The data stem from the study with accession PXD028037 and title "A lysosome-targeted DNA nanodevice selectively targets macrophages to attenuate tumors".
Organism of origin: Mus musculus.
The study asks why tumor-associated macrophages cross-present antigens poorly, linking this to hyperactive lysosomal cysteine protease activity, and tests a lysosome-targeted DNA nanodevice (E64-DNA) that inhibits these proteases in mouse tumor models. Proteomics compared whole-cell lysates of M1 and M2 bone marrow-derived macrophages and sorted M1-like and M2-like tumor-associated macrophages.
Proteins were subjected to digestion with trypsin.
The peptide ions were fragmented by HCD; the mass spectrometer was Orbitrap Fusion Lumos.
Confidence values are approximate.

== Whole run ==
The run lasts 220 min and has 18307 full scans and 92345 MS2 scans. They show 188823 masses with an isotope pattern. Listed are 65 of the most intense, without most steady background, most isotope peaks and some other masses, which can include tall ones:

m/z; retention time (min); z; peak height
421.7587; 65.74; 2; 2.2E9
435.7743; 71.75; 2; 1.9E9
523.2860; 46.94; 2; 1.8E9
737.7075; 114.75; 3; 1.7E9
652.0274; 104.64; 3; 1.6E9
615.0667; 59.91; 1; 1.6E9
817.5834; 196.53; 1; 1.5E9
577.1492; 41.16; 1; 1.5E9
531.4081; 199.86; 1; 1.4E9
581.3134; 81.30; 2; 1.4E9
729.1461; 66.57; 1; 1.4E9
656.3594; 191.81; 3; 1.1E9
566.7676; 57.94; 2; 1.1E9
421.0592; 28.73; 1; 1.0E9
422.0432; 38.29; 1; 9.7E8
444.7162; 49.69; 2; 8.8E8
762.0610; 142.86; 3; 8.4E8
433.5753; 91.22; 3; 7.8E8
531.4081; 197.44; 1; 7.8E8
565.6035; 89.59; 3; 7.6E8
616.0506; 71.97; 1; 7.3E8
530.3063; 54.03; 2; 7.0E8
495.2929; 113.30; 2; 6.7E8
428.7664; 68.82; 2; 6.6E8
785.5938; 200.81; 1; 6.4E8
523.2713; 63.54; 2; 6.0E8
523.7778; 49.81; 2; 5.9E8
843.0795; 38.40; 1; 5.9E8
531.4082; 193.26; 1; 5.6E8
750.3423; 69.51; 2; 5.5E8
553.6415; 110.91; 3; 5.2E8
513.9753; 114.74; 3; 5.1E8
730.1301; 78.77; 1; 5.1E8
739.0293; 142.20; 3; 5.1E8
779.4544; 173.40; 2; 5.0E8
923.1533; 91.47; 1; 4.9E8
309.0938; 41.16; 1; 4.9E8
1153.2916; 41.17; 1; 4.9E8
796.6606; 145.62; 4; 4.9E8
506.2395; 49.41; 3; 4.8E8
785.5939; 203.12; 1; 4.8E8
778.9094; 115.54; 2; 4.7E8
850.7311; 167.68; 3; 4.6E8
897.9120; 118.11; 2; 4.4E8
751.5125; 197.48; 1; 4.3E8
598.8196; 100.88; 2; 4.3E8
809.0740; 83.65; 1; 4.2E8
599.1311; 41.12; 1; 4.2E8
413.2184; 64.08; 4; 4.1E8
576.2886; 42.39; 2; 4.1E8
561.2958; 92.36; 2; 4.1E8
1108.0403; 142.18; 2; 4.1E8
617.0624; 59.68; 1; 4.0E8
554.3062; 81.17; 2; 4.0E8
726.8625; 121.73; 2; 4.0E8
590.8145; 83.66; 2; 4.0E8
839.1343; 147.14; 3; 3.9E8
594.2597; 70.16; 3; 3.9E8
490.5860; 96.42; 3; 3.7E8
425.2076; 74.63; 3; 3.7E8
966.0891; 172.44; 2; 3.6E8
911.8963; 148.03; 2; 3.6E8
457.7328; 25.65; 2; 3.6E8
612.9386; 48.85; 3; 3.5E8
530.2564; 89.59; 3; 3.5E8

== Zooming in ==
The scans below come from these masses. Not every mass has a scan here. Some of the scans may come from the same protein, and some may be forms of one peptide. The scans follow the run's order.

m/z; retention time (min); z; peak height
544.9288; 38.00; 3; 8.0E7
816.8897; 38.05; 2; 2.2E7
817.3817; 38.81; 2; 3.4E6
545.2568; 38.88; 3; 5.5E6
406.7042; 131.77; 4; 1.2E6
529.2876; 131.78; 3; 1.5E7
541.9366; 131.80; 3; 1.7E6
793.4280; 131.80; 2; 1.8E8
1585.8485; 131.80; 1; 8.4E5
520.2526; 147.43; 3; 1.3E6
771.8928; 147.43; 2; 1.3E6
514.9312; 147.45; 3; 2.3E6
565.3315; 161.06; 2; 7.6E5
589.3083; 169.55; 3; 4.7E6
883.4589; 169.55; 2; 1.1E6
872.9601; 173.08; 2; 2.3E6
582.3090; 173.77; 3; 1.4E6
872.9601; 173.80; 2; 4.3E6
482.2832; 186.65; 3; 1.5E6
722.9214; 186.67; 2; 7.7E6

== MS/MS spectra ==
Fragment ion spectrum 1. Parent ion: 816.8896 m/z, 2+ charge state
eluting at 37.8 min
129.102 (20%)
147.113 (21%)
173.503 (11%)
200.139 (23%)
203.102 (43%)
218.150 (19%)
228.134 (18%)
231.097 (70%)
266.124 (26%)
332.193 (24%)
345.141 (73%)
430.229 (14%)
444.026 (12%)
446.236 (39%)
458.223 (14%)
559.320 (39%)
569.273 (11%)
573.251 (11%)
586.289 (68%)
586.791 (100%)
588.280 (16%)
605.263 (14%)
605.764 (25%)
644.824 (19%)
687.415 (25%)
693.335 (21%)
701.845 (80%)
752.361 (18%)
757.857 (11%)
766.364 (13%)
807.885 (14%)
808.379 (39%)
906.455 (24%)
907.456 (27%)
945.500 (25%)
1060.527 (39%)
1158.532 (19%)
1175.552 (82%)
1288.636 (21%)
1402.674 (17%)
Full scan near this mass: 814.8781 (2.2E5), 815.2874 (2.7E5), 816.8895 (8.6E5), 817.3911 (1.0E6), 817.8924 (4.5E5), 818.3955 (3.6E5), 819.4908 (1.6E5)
Identified fragments:
147.113 → y1 +K
218.150 → y2 +A
332.193 → y3 +N
446.236 → y4 +N
559.320 → y5 +L
687.415 → y6 +K
945.500 → y8 +EE
1060.527 → y9 +D
1175.552 → y10 +D
588.280 → y10²⁺
1288.636 → y11 +L
644.824 → y11²⁺
1402.674 → y12 +N
701.845 → y12²⁺
766.364 → y13²⁺ +E
231.097 → b2 +TE
345.141 → b3 +N
458.223 → b4 +L
573.251 → b5 +D
129.102 → y1-H2O
200.139 → y2-H2O
1158.532 → y10-NH3
693.335 → y12-NH3²⁺
757.857 → y13-NH3²⁺
203.102 → a2
430.229 → a4
807.885 → precursor-H2O²⁺
808.379 → precursor-NH3²⁺
228.134 → int. NL
Leading candidate: TENLDDEEKLNNAK
Match confidence: 0.99
Protein: Plastin-2 (Lcp1, Q61233)

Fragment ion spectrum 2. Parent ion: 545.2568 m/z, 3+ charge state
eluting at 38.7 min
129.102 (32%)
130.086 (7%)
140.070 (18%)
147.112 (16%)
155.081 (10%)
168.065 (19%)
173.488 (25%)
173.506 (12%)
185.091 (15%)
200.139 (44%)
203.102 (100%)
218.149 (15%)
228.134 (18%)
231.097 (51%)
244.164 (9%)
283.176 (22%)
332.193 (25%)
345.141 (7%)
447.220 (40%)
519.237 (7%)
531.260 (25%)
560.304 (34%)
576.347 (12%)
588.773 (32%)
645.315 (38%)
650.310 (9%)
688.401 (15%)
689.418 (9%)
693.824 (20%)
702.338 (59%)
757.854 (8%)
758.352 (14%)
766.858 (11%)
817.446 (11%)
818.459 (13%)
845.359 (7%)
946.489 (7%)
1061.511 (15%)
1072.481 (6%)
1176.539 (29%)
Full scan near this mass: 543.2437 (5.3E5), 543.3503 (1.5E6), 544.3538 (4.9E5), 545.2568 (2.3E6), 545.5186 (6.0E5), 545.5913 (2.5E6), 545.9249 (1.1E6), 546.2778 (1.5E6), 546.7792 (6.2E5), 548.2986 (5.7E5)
Compared with scan 1, this peptide measures about 0.98 Da heavier. The peaks in common include that scan's b2, b3, y1, y2 and y3. Shifted by that mass: that scan's y4 to 447.220, y5 to 560.304, y6 to 688.401, y8 to 946.489, y9 to 1061.511.
Identified fragments:
147.112 → y1 +K
218.149 → y2 +A
332.193 → y3 +N
447.220 → y4 +N[+0.9840]
560.304 → y5 +L
688.401 → y6 +K
817.446 → y7 +E
946.489 → y8 +E
1061.511 → y9 +D
531.260 → y9²⁺
1176.539 → y10 +D
588.773 → y10²⁺
645.315 → y11²⁺ +L
702.338 → y12²⁺ +N
766.858 → y13²⁺ +E
231.097 → b2 +TE
345.141 → b3 +N
129.102 → y1-H2O
130.086 → y1-NH3
200.139 → y2-H2O
693.824 → y12-NH3²⁺
757.854 → y13-H2O²⁺
758.352 → y13-NH3²⁺
203.102 → a2
228.134 → int. NL
Leading candidate: TENLDDEEKLN[+0.9840]NAK
Match confidence: 0.90
Alternative assignments: TENLDDEEKLNN[+0.9840]AK, 0.10
Same sequence; the site is what is uncertain.
Protein: Plastin-2 (Lcp1, Q61233)

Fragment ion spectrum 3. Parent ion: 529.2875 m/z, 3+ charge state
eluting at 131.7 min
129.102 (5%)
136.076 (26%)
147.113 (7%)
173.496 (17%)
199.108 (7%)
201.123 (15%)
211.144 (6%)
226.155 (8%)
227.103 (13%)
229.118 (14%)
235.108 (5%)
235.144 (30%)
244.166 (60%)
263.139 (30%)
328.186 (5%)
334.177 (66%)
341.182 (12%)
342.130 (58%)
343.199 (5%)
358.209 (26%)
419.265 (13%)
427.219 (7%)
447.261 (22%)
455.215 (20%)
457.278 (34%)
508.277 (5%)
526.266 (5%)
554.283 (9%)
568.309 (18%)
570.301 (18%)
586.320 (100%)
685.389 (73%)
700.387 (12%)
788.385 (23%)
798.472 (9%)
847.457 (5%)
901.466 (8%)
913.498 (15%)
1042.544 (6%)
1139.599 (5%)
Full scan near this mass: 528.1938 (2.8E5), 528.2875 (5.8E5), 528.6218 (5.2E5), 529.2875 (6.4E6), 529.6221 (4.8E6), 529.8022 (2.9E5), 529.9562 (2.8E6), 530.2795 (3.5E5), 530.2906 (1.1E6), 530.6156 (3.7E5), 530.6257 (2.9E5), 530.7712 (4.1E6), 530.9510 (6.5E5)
Identified fragments:
147.113 → y1 +K
244.166 → y2 +P
358.209 → y3 +N
457.278 → y4 +V
586.320 → y5 +E
685.389 → y6 +V
343.199 → y6²⁺
798.472 → y7 +L
913.498 → y8 +D
1042.544 → y9 +E
1139.599 → y10 +P
570.301 → y10²⁺
263.139 → b2 +VY
334.177 → b3 +A
447.261 → b4 +L
788.385 → b7 +PED
901.466 → b8 +L
129.102 → y1-H2O
226.155 → y2-H2O
341.182 → y3-NH3
568.309 → y5-H2O
235.144 → a2
419.265 → a4
199.108 → int. PE-CO
201.123 → int. DL-CO
211.144 → int. LP
227.103 → int. PE
229.118 → int. DL
235.108 → int. YA
328.186 → int. DLV
342.130 → int. PED
455.215 → int. LPED
554.283 → int. PEDLV
136.076 → immonium Y
Leading candidate: VYALPEDLVEVNPK
Match confidence: 0.99
Protein: Plastin-2 (Lcp1, Q61233)

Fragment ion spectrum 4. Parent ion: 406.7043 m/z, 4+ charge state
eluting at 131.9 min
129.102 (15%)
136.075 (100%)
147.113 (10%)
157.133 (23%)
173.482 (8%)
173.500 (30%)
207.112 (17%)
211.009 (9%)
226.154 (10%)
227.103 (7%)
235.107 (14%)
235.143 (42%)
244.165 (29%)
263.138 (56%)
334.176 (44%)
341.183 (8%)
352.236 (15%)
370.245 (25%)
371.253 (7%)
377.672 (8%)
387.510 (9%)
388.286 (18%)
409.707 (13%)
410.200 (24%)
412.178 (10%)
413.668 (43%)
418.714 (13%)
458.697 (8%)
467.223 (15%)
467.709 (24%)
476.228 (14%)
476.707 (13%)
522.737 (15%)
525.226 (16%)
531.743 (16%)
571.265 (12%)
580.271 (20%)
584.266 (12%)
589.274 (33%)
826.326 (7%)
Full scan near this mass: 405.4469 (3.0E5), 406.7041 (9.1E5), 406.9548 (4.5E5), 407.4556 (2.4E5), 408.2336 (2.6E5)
Compared with scan 3, the neutral mass is about 37.95 Da heavier. Shared peaks include that scan's b2, b3, y1 and y2. Shifted by that mass, divided by the ion's charge: that scan's b7 to 826.326, y10²⁺ to 589.274.
Identified fragments:
147.113 → y1 +K
244.165 → y2 +P
476.228 → y8²⁺
589.274 → y10²⁺ +PE
263.138 → b2 +VY
334.176 → b3 +A
826.326 → b7
129.102 → y1-H2O
226.154 → y2-H2O
341.183 → y3-NH3
467.223 → y8-H2O²⁺
467.709 → y8-NH3²⁺
531.743 → y9-H2O²⁺
580.271 → y10-H2O²⁺
235.143 → a2
207.112 → int. YA-CO
227.103 → int. PE
235.107 → int. YA
136.075 → immonium Y
Leading candidate: VYALPEDLVEVNPK + a calcium ion in place of two protons (+37.947 Da) (site open)
Match confidence: 0.90
Protein: Plastin-2 (Lcp1, Q61233)

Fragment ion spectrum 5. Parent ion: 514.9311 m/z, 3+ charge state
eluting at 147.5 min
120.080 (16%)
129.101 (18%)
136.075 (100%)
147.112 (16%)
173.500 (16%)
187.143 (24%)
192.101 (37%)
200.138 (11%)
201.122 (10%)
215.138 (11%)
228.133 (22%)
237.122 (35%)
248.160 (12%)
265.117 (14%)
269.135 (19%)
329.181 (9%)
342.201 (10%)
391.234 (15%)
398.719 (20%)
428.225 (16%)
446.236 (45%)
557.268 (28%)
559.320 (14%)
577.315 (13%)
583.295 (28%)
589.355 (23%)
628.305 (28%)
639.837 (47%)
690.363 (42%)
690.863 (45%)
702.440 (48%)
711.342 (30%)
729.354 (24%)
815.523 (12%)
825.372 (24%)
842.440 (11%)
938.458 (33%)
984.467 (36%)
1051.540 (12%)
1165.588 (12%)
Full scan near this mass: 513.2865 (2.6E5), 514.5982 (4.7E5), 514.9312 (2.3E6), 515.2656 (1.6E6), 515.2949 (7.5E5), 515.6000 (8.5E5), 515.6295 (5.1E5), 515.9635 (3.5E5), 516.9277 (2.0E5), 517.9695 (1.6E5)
Identified fragments:
147.112 → y1 +K
446.236 → y5
559.320 → y6 +I
825.372 → y8 +E[+21.9819]D
938.458 → y9 +L
1051.540 → y10 +I
1165.588 → y11 +N
583.295 → y11²⁺
639.837 → y12²⁺ +L
690.363 → y13²⁺ +T
265.117 → b2 +YT
984.467 → b8
129.101 → y1-H2O
237.122 → a2
187.143 → int. TL-CO
200.138 → int. LN-CO
215.138 → int. TL
228.133 → int. LN
329.181 → int. TLN
136.075 → immonium Y
690.863 → y13²⁺ M+1
Leading candidate: YTLNILEDIGGGQK, carrying a sodium ion in place of a proton (+21.982 Da) at an undetermined site
Match confidence: 0.90
Protein: Plastin-2 (Lcp1, Q61233)

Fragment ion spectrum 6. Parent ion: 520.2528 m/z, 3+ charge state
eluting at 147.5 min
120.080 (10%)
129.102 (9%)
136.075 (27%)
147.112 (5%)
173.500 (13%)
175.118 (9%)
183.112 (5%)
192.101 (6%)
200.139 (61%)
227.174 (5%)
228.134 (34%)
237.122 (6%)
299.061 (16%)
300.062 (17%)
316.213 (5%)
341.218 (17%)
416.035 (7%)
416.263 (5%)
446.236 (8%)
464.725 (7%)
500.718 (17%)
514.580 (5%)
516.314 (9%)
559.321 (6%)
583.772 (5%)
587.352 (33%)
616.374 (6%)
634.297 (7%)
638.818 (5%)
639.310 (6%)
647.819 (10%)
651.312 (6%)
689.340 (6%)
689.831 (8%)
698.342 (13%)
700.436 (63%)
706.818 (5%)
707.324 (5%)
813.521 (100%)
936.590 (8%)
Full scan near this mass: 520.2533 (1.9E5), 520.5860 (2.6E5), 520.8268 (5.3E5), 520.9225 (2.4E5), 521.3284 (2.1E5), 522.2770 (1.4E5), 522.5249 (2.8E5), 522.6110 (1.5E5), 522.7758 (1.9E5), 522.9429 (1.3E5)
Identified fragments:
147.112 → y1 +K
446.236 → y5
559.321 → y6 +I
647.819 → y12²⁺
698.342 → y13²⁺ +T
129.102 → y1-H2O
638.818 → y12-H2O²⁺
639.310 → y12-NH3²⁺
689.340 → y13-H2O²⁺
689.831 → y13-NH3²⁺
237.122 → a2
514.580 → precursor-NH3³⁺
136.075 → immonium Y
Leading candidate: YTLNILEDIGGGQK, carrying a calcium ion in place of two protons (+37.947 Da) at an undetermined site
Match confidence: 0.40
Protein: Plastin-2 (Lcp1, Q61233), if the peptide is right

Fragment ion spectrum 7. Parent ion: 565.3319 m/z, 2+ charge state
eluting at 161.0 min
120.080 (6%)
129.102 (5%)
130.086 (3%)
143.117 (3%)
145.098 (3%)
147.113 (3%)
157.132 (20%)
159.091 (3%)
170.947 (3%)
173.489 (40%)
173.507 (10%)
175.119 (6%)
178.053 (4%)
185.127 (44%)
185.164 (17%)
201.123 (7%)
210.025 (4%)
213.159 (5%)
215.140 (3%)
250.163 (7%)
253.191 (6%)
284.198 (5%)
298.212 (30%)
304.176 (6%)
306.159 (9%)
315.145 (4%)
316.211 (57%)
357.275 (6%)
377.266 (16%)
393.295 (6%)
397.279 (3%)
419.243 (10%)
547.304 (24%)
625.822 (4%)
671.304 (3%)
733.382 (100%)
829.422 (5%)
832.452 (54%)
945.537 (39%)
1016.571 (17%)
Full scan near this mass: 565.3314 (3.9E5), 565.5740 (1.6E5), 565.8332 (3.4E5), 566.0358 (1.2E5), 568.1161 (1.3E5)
Identified fragments:
175.119 → y1 +R
306.159 → y2 +M
419.243 → y3 +L
547.304 → y4 +Q
733.382 → y5 +W
832.452 → y6 +V
945.537 → y7 +L
1016.571 → y8 +A
185.127 → b2 +LA
298.212 → b3 +L
397.279 → b4 +V
157.132 → a2
185.164 → int. LV-CO
213.159 → int. LV
284.198 → int. ALV
315.145 → int. WQ
159.091 → immonium W
Leading candidate: LALVWQLMR
Match confidence: 0.99
Protein: Plastin-2 (Lcp1, Q61233) (or a close relative)

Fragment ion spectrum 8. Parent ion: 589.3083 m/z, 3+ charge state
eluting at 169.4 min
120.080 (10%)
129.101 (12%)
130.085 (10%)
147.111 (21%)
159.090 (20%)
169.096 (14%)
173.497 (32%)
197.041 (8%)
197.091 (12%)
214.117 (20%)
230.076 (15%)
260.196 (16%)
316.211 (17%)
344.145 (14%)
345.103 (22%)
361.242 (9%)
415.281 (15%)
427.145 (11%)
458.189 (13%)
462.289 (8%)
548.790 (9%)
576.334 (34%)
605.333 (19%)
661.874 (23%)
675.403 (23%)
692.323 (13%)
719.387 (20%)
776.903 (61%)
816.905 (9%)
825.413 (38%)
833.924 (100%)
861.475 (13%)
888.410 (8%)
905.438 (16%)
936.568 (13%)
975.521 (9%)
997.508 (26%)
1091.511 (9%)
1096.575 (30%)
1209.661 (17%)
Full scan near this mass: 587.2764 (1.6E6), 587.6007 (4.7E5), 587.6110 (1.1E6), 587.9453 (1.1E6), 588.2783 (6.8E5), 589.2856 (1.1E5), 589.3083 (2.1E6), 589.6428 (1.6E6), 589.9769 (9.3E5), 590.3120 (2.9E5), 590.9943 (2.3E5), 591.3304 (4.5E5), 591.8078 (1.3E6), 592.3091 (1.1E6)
Identified fragments: none made
Leading candidate: unknown

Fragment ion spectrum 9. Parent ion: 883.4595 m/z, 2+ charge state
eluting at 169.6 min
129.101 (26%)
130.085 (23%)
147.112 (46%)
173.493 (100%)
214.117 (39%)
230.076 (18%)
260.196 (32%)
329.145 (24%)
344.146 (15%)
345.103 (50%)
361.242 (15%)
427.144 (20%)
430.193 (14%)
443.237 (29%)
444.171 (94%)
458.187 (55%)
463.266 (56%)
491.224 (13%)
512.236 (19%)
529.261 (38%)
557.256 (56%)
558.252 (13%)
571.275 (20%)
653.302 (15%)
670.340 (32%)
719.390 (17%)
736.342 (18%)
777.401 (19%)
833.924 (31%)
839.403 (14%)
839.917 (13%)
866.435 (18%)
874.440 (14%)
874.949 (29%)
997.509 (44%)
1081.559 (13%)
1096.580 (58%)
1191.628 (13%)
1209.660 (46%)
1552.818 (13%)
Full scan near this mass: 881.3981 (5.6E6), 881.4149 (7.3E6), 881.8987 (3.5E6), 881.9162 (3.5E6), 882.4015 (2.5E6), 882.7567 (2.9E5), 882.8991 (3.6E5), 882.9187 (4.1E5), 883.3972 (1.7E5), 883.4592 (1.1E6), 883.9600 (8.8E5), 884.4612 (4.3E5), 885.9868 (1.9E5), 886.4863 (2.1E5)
Identified fragments: none made
Leading candidate: unidentified

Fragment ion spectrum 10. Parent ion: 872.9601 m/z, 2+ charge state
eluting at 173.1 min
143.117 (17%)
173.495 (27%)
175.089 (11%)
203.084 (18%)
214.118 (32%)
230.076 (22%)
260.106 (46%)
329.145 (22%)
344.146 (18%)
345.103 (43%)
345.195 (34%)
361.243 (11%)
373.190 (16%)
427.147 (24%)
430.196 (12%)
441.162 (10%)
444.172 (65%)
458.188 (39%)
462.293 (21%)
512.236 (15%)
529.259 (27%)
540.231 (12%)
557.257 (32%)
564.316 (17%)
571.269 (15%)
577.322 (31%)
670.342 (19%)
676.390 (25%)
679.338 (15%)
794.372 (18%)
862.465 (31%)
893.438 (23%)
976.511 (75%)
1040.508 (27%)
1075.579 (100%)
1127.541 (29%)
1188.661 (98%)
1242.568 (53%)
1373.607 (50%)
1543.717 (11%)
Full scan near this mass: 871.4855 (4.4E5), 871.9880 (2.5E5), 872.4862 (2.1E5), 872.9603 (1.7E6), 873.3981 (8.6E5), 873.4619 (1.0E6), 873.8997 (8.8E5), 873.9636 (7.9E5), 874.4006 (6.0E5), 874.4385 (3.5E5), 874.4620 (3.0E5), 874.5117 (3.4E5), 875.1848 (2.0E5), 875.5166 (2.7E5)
Identified fragments:
361.243 → y3 +TLK
462.293 → y4 +T
577.322 → y5 +N[+0.9840]
676.390 → y6 +V
862.465 → y7 +W
976.511 → y8 +N
1075.579 → y9 +V
1188.661 → y10 +I
214.118 → b2 +VN
329.145 → b3 +D
444.172 → b4 +D
557.257 → b5 +I
670.342 → b6 +I
427.147 → b4-NH3
540.231 → b5-NH3
529.259 → a5
230.076 → int. ND
344.146 → int. DDI
345.103 → int. NDD
458.188 → int. NDDI
Leading candidate: VNDDIIVNWVN[+0.9840]TTLK
Match confidence: 0.99
Protein: Plastin-2 (Lcp1, Q61233)

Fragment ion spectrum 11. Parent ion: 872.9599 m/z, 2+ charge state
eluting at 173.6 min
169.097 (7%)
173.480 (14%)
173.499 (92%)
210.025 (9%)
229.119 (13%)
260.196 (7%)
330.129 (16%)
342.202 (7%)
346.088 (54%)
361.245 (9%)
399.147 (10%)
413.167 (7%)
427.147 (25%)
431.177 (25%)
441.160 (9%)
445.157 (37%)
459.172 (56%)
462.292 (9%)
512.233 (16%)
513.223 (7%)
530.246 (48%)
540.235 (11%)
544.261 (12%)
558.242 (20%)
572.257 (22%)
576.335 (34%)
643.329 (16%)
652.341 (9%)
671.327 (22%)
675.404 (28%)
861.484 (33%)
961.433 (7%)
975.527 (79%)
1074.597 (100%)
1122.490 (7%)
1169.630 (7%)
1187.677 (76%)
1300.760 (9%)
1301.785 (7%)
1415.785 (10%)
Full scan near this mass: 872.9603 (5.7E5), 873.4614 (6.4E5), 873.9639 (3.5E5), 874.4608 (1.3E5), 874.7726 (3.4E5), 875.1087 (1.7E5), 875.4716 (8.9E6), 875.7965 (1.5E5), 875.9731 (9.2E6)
Identified fragments:
260.196 → y2 +LK
361.245 → y3 +T
462.292 → y4 +T
576.335 → y5 +N
675.404 → y6 +V
861.484 → y7 +W
975.527 → y8 +N
1074.597 → y9 +V
1187.677 → y10 +I
1300.760 → y11 +I
1415.785 → y12 +D
330.129 → b3 +VN[+0.9840]D
445.157 → b4 +D
558.242 → b5 +I
671.327 → b6 +I
427.147 → b4-H2O
540.235 → b5-H2O
530.246 → a5
643.329 → a6
229.119 → int. DI
342.202 → int. DII
346.088 → int. N[+0.9840]DD
459.172 → int. N[+0.9840]DDI
Leading candidate: VN[+0.9840]DDIIVNWVNTTLK
Match confidence: 0.98
Protein: Plastin-2 (Lcp1, Q61233)

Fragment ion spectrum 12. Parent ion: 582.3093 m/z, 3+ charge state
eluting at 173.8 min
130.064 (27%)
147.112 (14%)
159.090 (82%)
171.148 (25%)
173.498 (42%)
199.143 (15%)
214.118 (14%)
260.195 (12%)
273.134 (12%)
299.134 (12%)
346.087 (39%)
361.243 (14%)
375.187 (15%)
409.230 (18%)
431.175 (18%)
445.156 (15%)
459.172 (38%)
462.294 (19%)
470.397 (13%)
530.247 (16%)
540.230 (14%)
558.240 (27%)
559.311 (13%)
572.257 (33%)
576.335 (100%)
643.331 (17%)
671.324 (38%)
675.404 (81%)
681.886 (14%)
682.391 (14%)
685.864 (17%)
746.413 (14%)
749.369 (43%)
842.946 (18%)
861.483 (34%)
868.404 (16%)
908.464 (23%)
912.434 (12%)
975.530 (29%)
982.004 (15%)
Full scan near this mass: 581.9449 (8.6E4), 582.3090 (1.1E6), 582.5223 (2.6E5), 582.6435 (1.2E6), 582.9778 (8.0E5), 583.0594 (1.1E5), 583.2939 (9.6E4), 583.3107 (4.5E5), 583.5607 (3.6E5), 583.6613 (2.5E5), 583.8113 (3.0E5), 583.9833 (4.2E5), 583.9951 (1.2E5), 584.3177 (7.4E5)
Same neutral mass as scan 11, in a different charge state and at about the same time. The peaks in common include that scan's b6, y2, y3, y4, y5, y6, y7 and y8.
Identified fragments:
147.112 → y1 +K
260.195 → y2 +L
361.243 → y3 +T
462.294 → y4 +T
576.335 → y5 +N
675.404 → y6 +V
861.483 → y7 +W
975.530 → y8 +N
445.156 → b4
558.240 → b5 +I
671.324 → b6 +I
559.311 → y5-NH3
540.230 → b5-H2O
530.247 → a5
643.331 → a6
214.118 → int. VN
346.087 → int. N[+0.9840]DD
459.172 → int. N[+0.9840]DDI
159.090 → immonium W
Leading candidate: VN[+0.9840]DDIIVNWVNTTLK
Match confidence: 0.65
Protein: Plastin-2 (Lcp1, Q61233), if the peptide is right

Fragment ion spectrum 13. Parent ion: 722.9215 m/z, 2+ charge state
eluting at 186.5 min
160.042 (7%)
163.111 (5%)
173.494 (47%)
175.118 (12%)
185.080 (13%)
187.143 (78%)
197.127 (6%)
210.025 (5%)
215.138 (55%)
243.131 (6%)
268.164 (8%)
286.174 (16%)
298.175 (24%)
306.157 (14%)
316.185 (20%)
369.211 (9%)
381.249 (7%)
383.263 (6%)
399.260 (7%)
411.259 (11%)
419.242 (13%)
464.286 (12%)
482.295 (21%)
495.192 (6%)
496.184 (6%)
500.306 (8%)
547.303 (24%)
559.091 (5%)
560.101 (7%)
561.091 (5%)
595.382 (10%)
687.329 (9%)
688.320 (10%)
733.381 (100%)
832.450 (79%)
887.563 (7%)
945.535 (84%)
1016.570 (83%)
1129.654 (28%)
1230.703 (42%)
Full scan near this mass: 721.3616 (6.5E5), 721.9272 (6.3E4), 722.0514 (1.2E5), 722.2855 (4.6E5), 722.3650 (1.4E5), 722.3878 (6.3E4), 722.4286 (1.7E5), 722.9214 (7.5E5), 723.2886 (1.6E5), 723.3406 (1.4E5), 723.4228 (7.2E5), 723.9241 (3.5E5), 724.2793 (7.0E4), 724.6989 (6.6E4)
Relative to scan 7, the neutral mass is about 315.18 Da heavier. Shared peaks include scan 7's y1, y2, y3, y4, y5, y6, y7 and y8. Moved by the same mass: scan 7's b2 to 500.306 (b5 here).
Identified fragments:
175.118 → y1 +R
306.157 → y2 +M
419.242 → y3 +L
547.303 → y4 +Q
733.381 → y5 +W
832.450 → y6 +V
945.535 → y7 +L
1016.570 → y8 +A
1129.654 → y9 +L
1230.703 → y10 +T
215.138 → b2 +TL
316.185 → b3 +T
500.306 → b5 +LA
197.127 → b2-H2O
298.175 → b3-H2O
411.259 → b4-H2O
482.295 → b5-H2O
595.382 → b6-H2O
187.143 → a2
268.164 → int. TLA-H2O
286.174 → int. TLA
399.260 → int. LTLA
Leading candidate: TLTLALVWQLMR
Match confidence: 0.99
Protein: Plastin-2 (Lcp1, Q61233) (or a close relative)

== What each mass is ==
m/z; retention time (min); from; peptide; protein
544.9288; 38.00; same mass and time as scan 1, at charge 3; TENLDDEEKLNNAK; Lcp1
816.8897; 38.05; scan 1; TENLDDEEKLNNAK; Lcp1
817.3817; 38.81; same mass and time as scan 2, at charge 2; TENLDDEEKLN[+0.9840]NAK (site uncertain); Lcp1
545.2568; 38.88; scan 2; TENLDDEEKLN[+0.9840]NAK (site uncertain); Lcp1
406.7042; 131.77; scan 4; VYALPEDLVEVNPK + a calcium ion in place of two protons (+37.947 Da) (site open); Lcp1
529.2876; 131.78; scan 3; VYALPEDLVEVNPK; Lcp1
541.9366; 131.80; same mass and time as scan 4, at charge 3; VYALPEDLVEVNPK + a calcium ion in place of two protons (+37.947 Da) (site open); Lcp1
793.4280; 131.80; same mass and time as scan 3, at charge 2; VYALPEDLVEVNPK; Lcp1
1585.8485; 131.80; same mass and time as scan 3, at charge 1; VYALPEDLVEVNPK; Lcp1
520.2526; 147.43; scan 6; YTLNILEDIGGGQK, carrying a calcium ion in place of two protons (+37.947 Da) at an undetermined site (only a guess); Lcp1, if the peptide is right
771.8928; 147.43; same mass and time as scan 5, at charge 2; YTLNILEDIGGGQK with a sodium ion in place of a proton (+21.982 Da); the site is not settled; Lcp1
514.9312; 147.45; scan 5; YTLNILEDIGGGQK, carrying a sodium ion in place of a proton (+21.982 Da) at an undetermined site; Lcp1
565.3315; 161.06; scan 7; LALVWQLMR; Lcp1 (or a close relative)
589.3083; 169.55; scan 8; unknown; -
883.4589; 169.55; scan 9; unknown; -
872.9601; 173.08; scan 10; VNDDIIVNWVN[+0.9840]TTLK; Lcp1
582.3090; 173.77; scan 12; VN[+0.9840]DDIIVNWVNTTLK (uncertain); Lcp1, if the peptide is right
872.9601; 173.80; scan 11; VN[+0.9840]DDIIVNWVNTTLK; Lcp1
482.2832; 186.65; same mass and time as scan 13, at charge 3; TLTLALVWQLMR; Lcp1 (or a close relative)
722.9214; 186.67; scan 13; TLTLALVWQLMR; Lcp1 (or a close relative)

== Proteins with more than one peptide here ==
- Scans 1, 2, 3, 4, 5, 7, 10, 11 and 13: 6 peptides of Plastin-2 (Lcp1, Q61233). These scans cover residues 489-500, 502-530, 571-584 and 597-610 of its 627 residues. 2 of the peptides could also come from a close relative. Scans 6 and 12 may belong here too.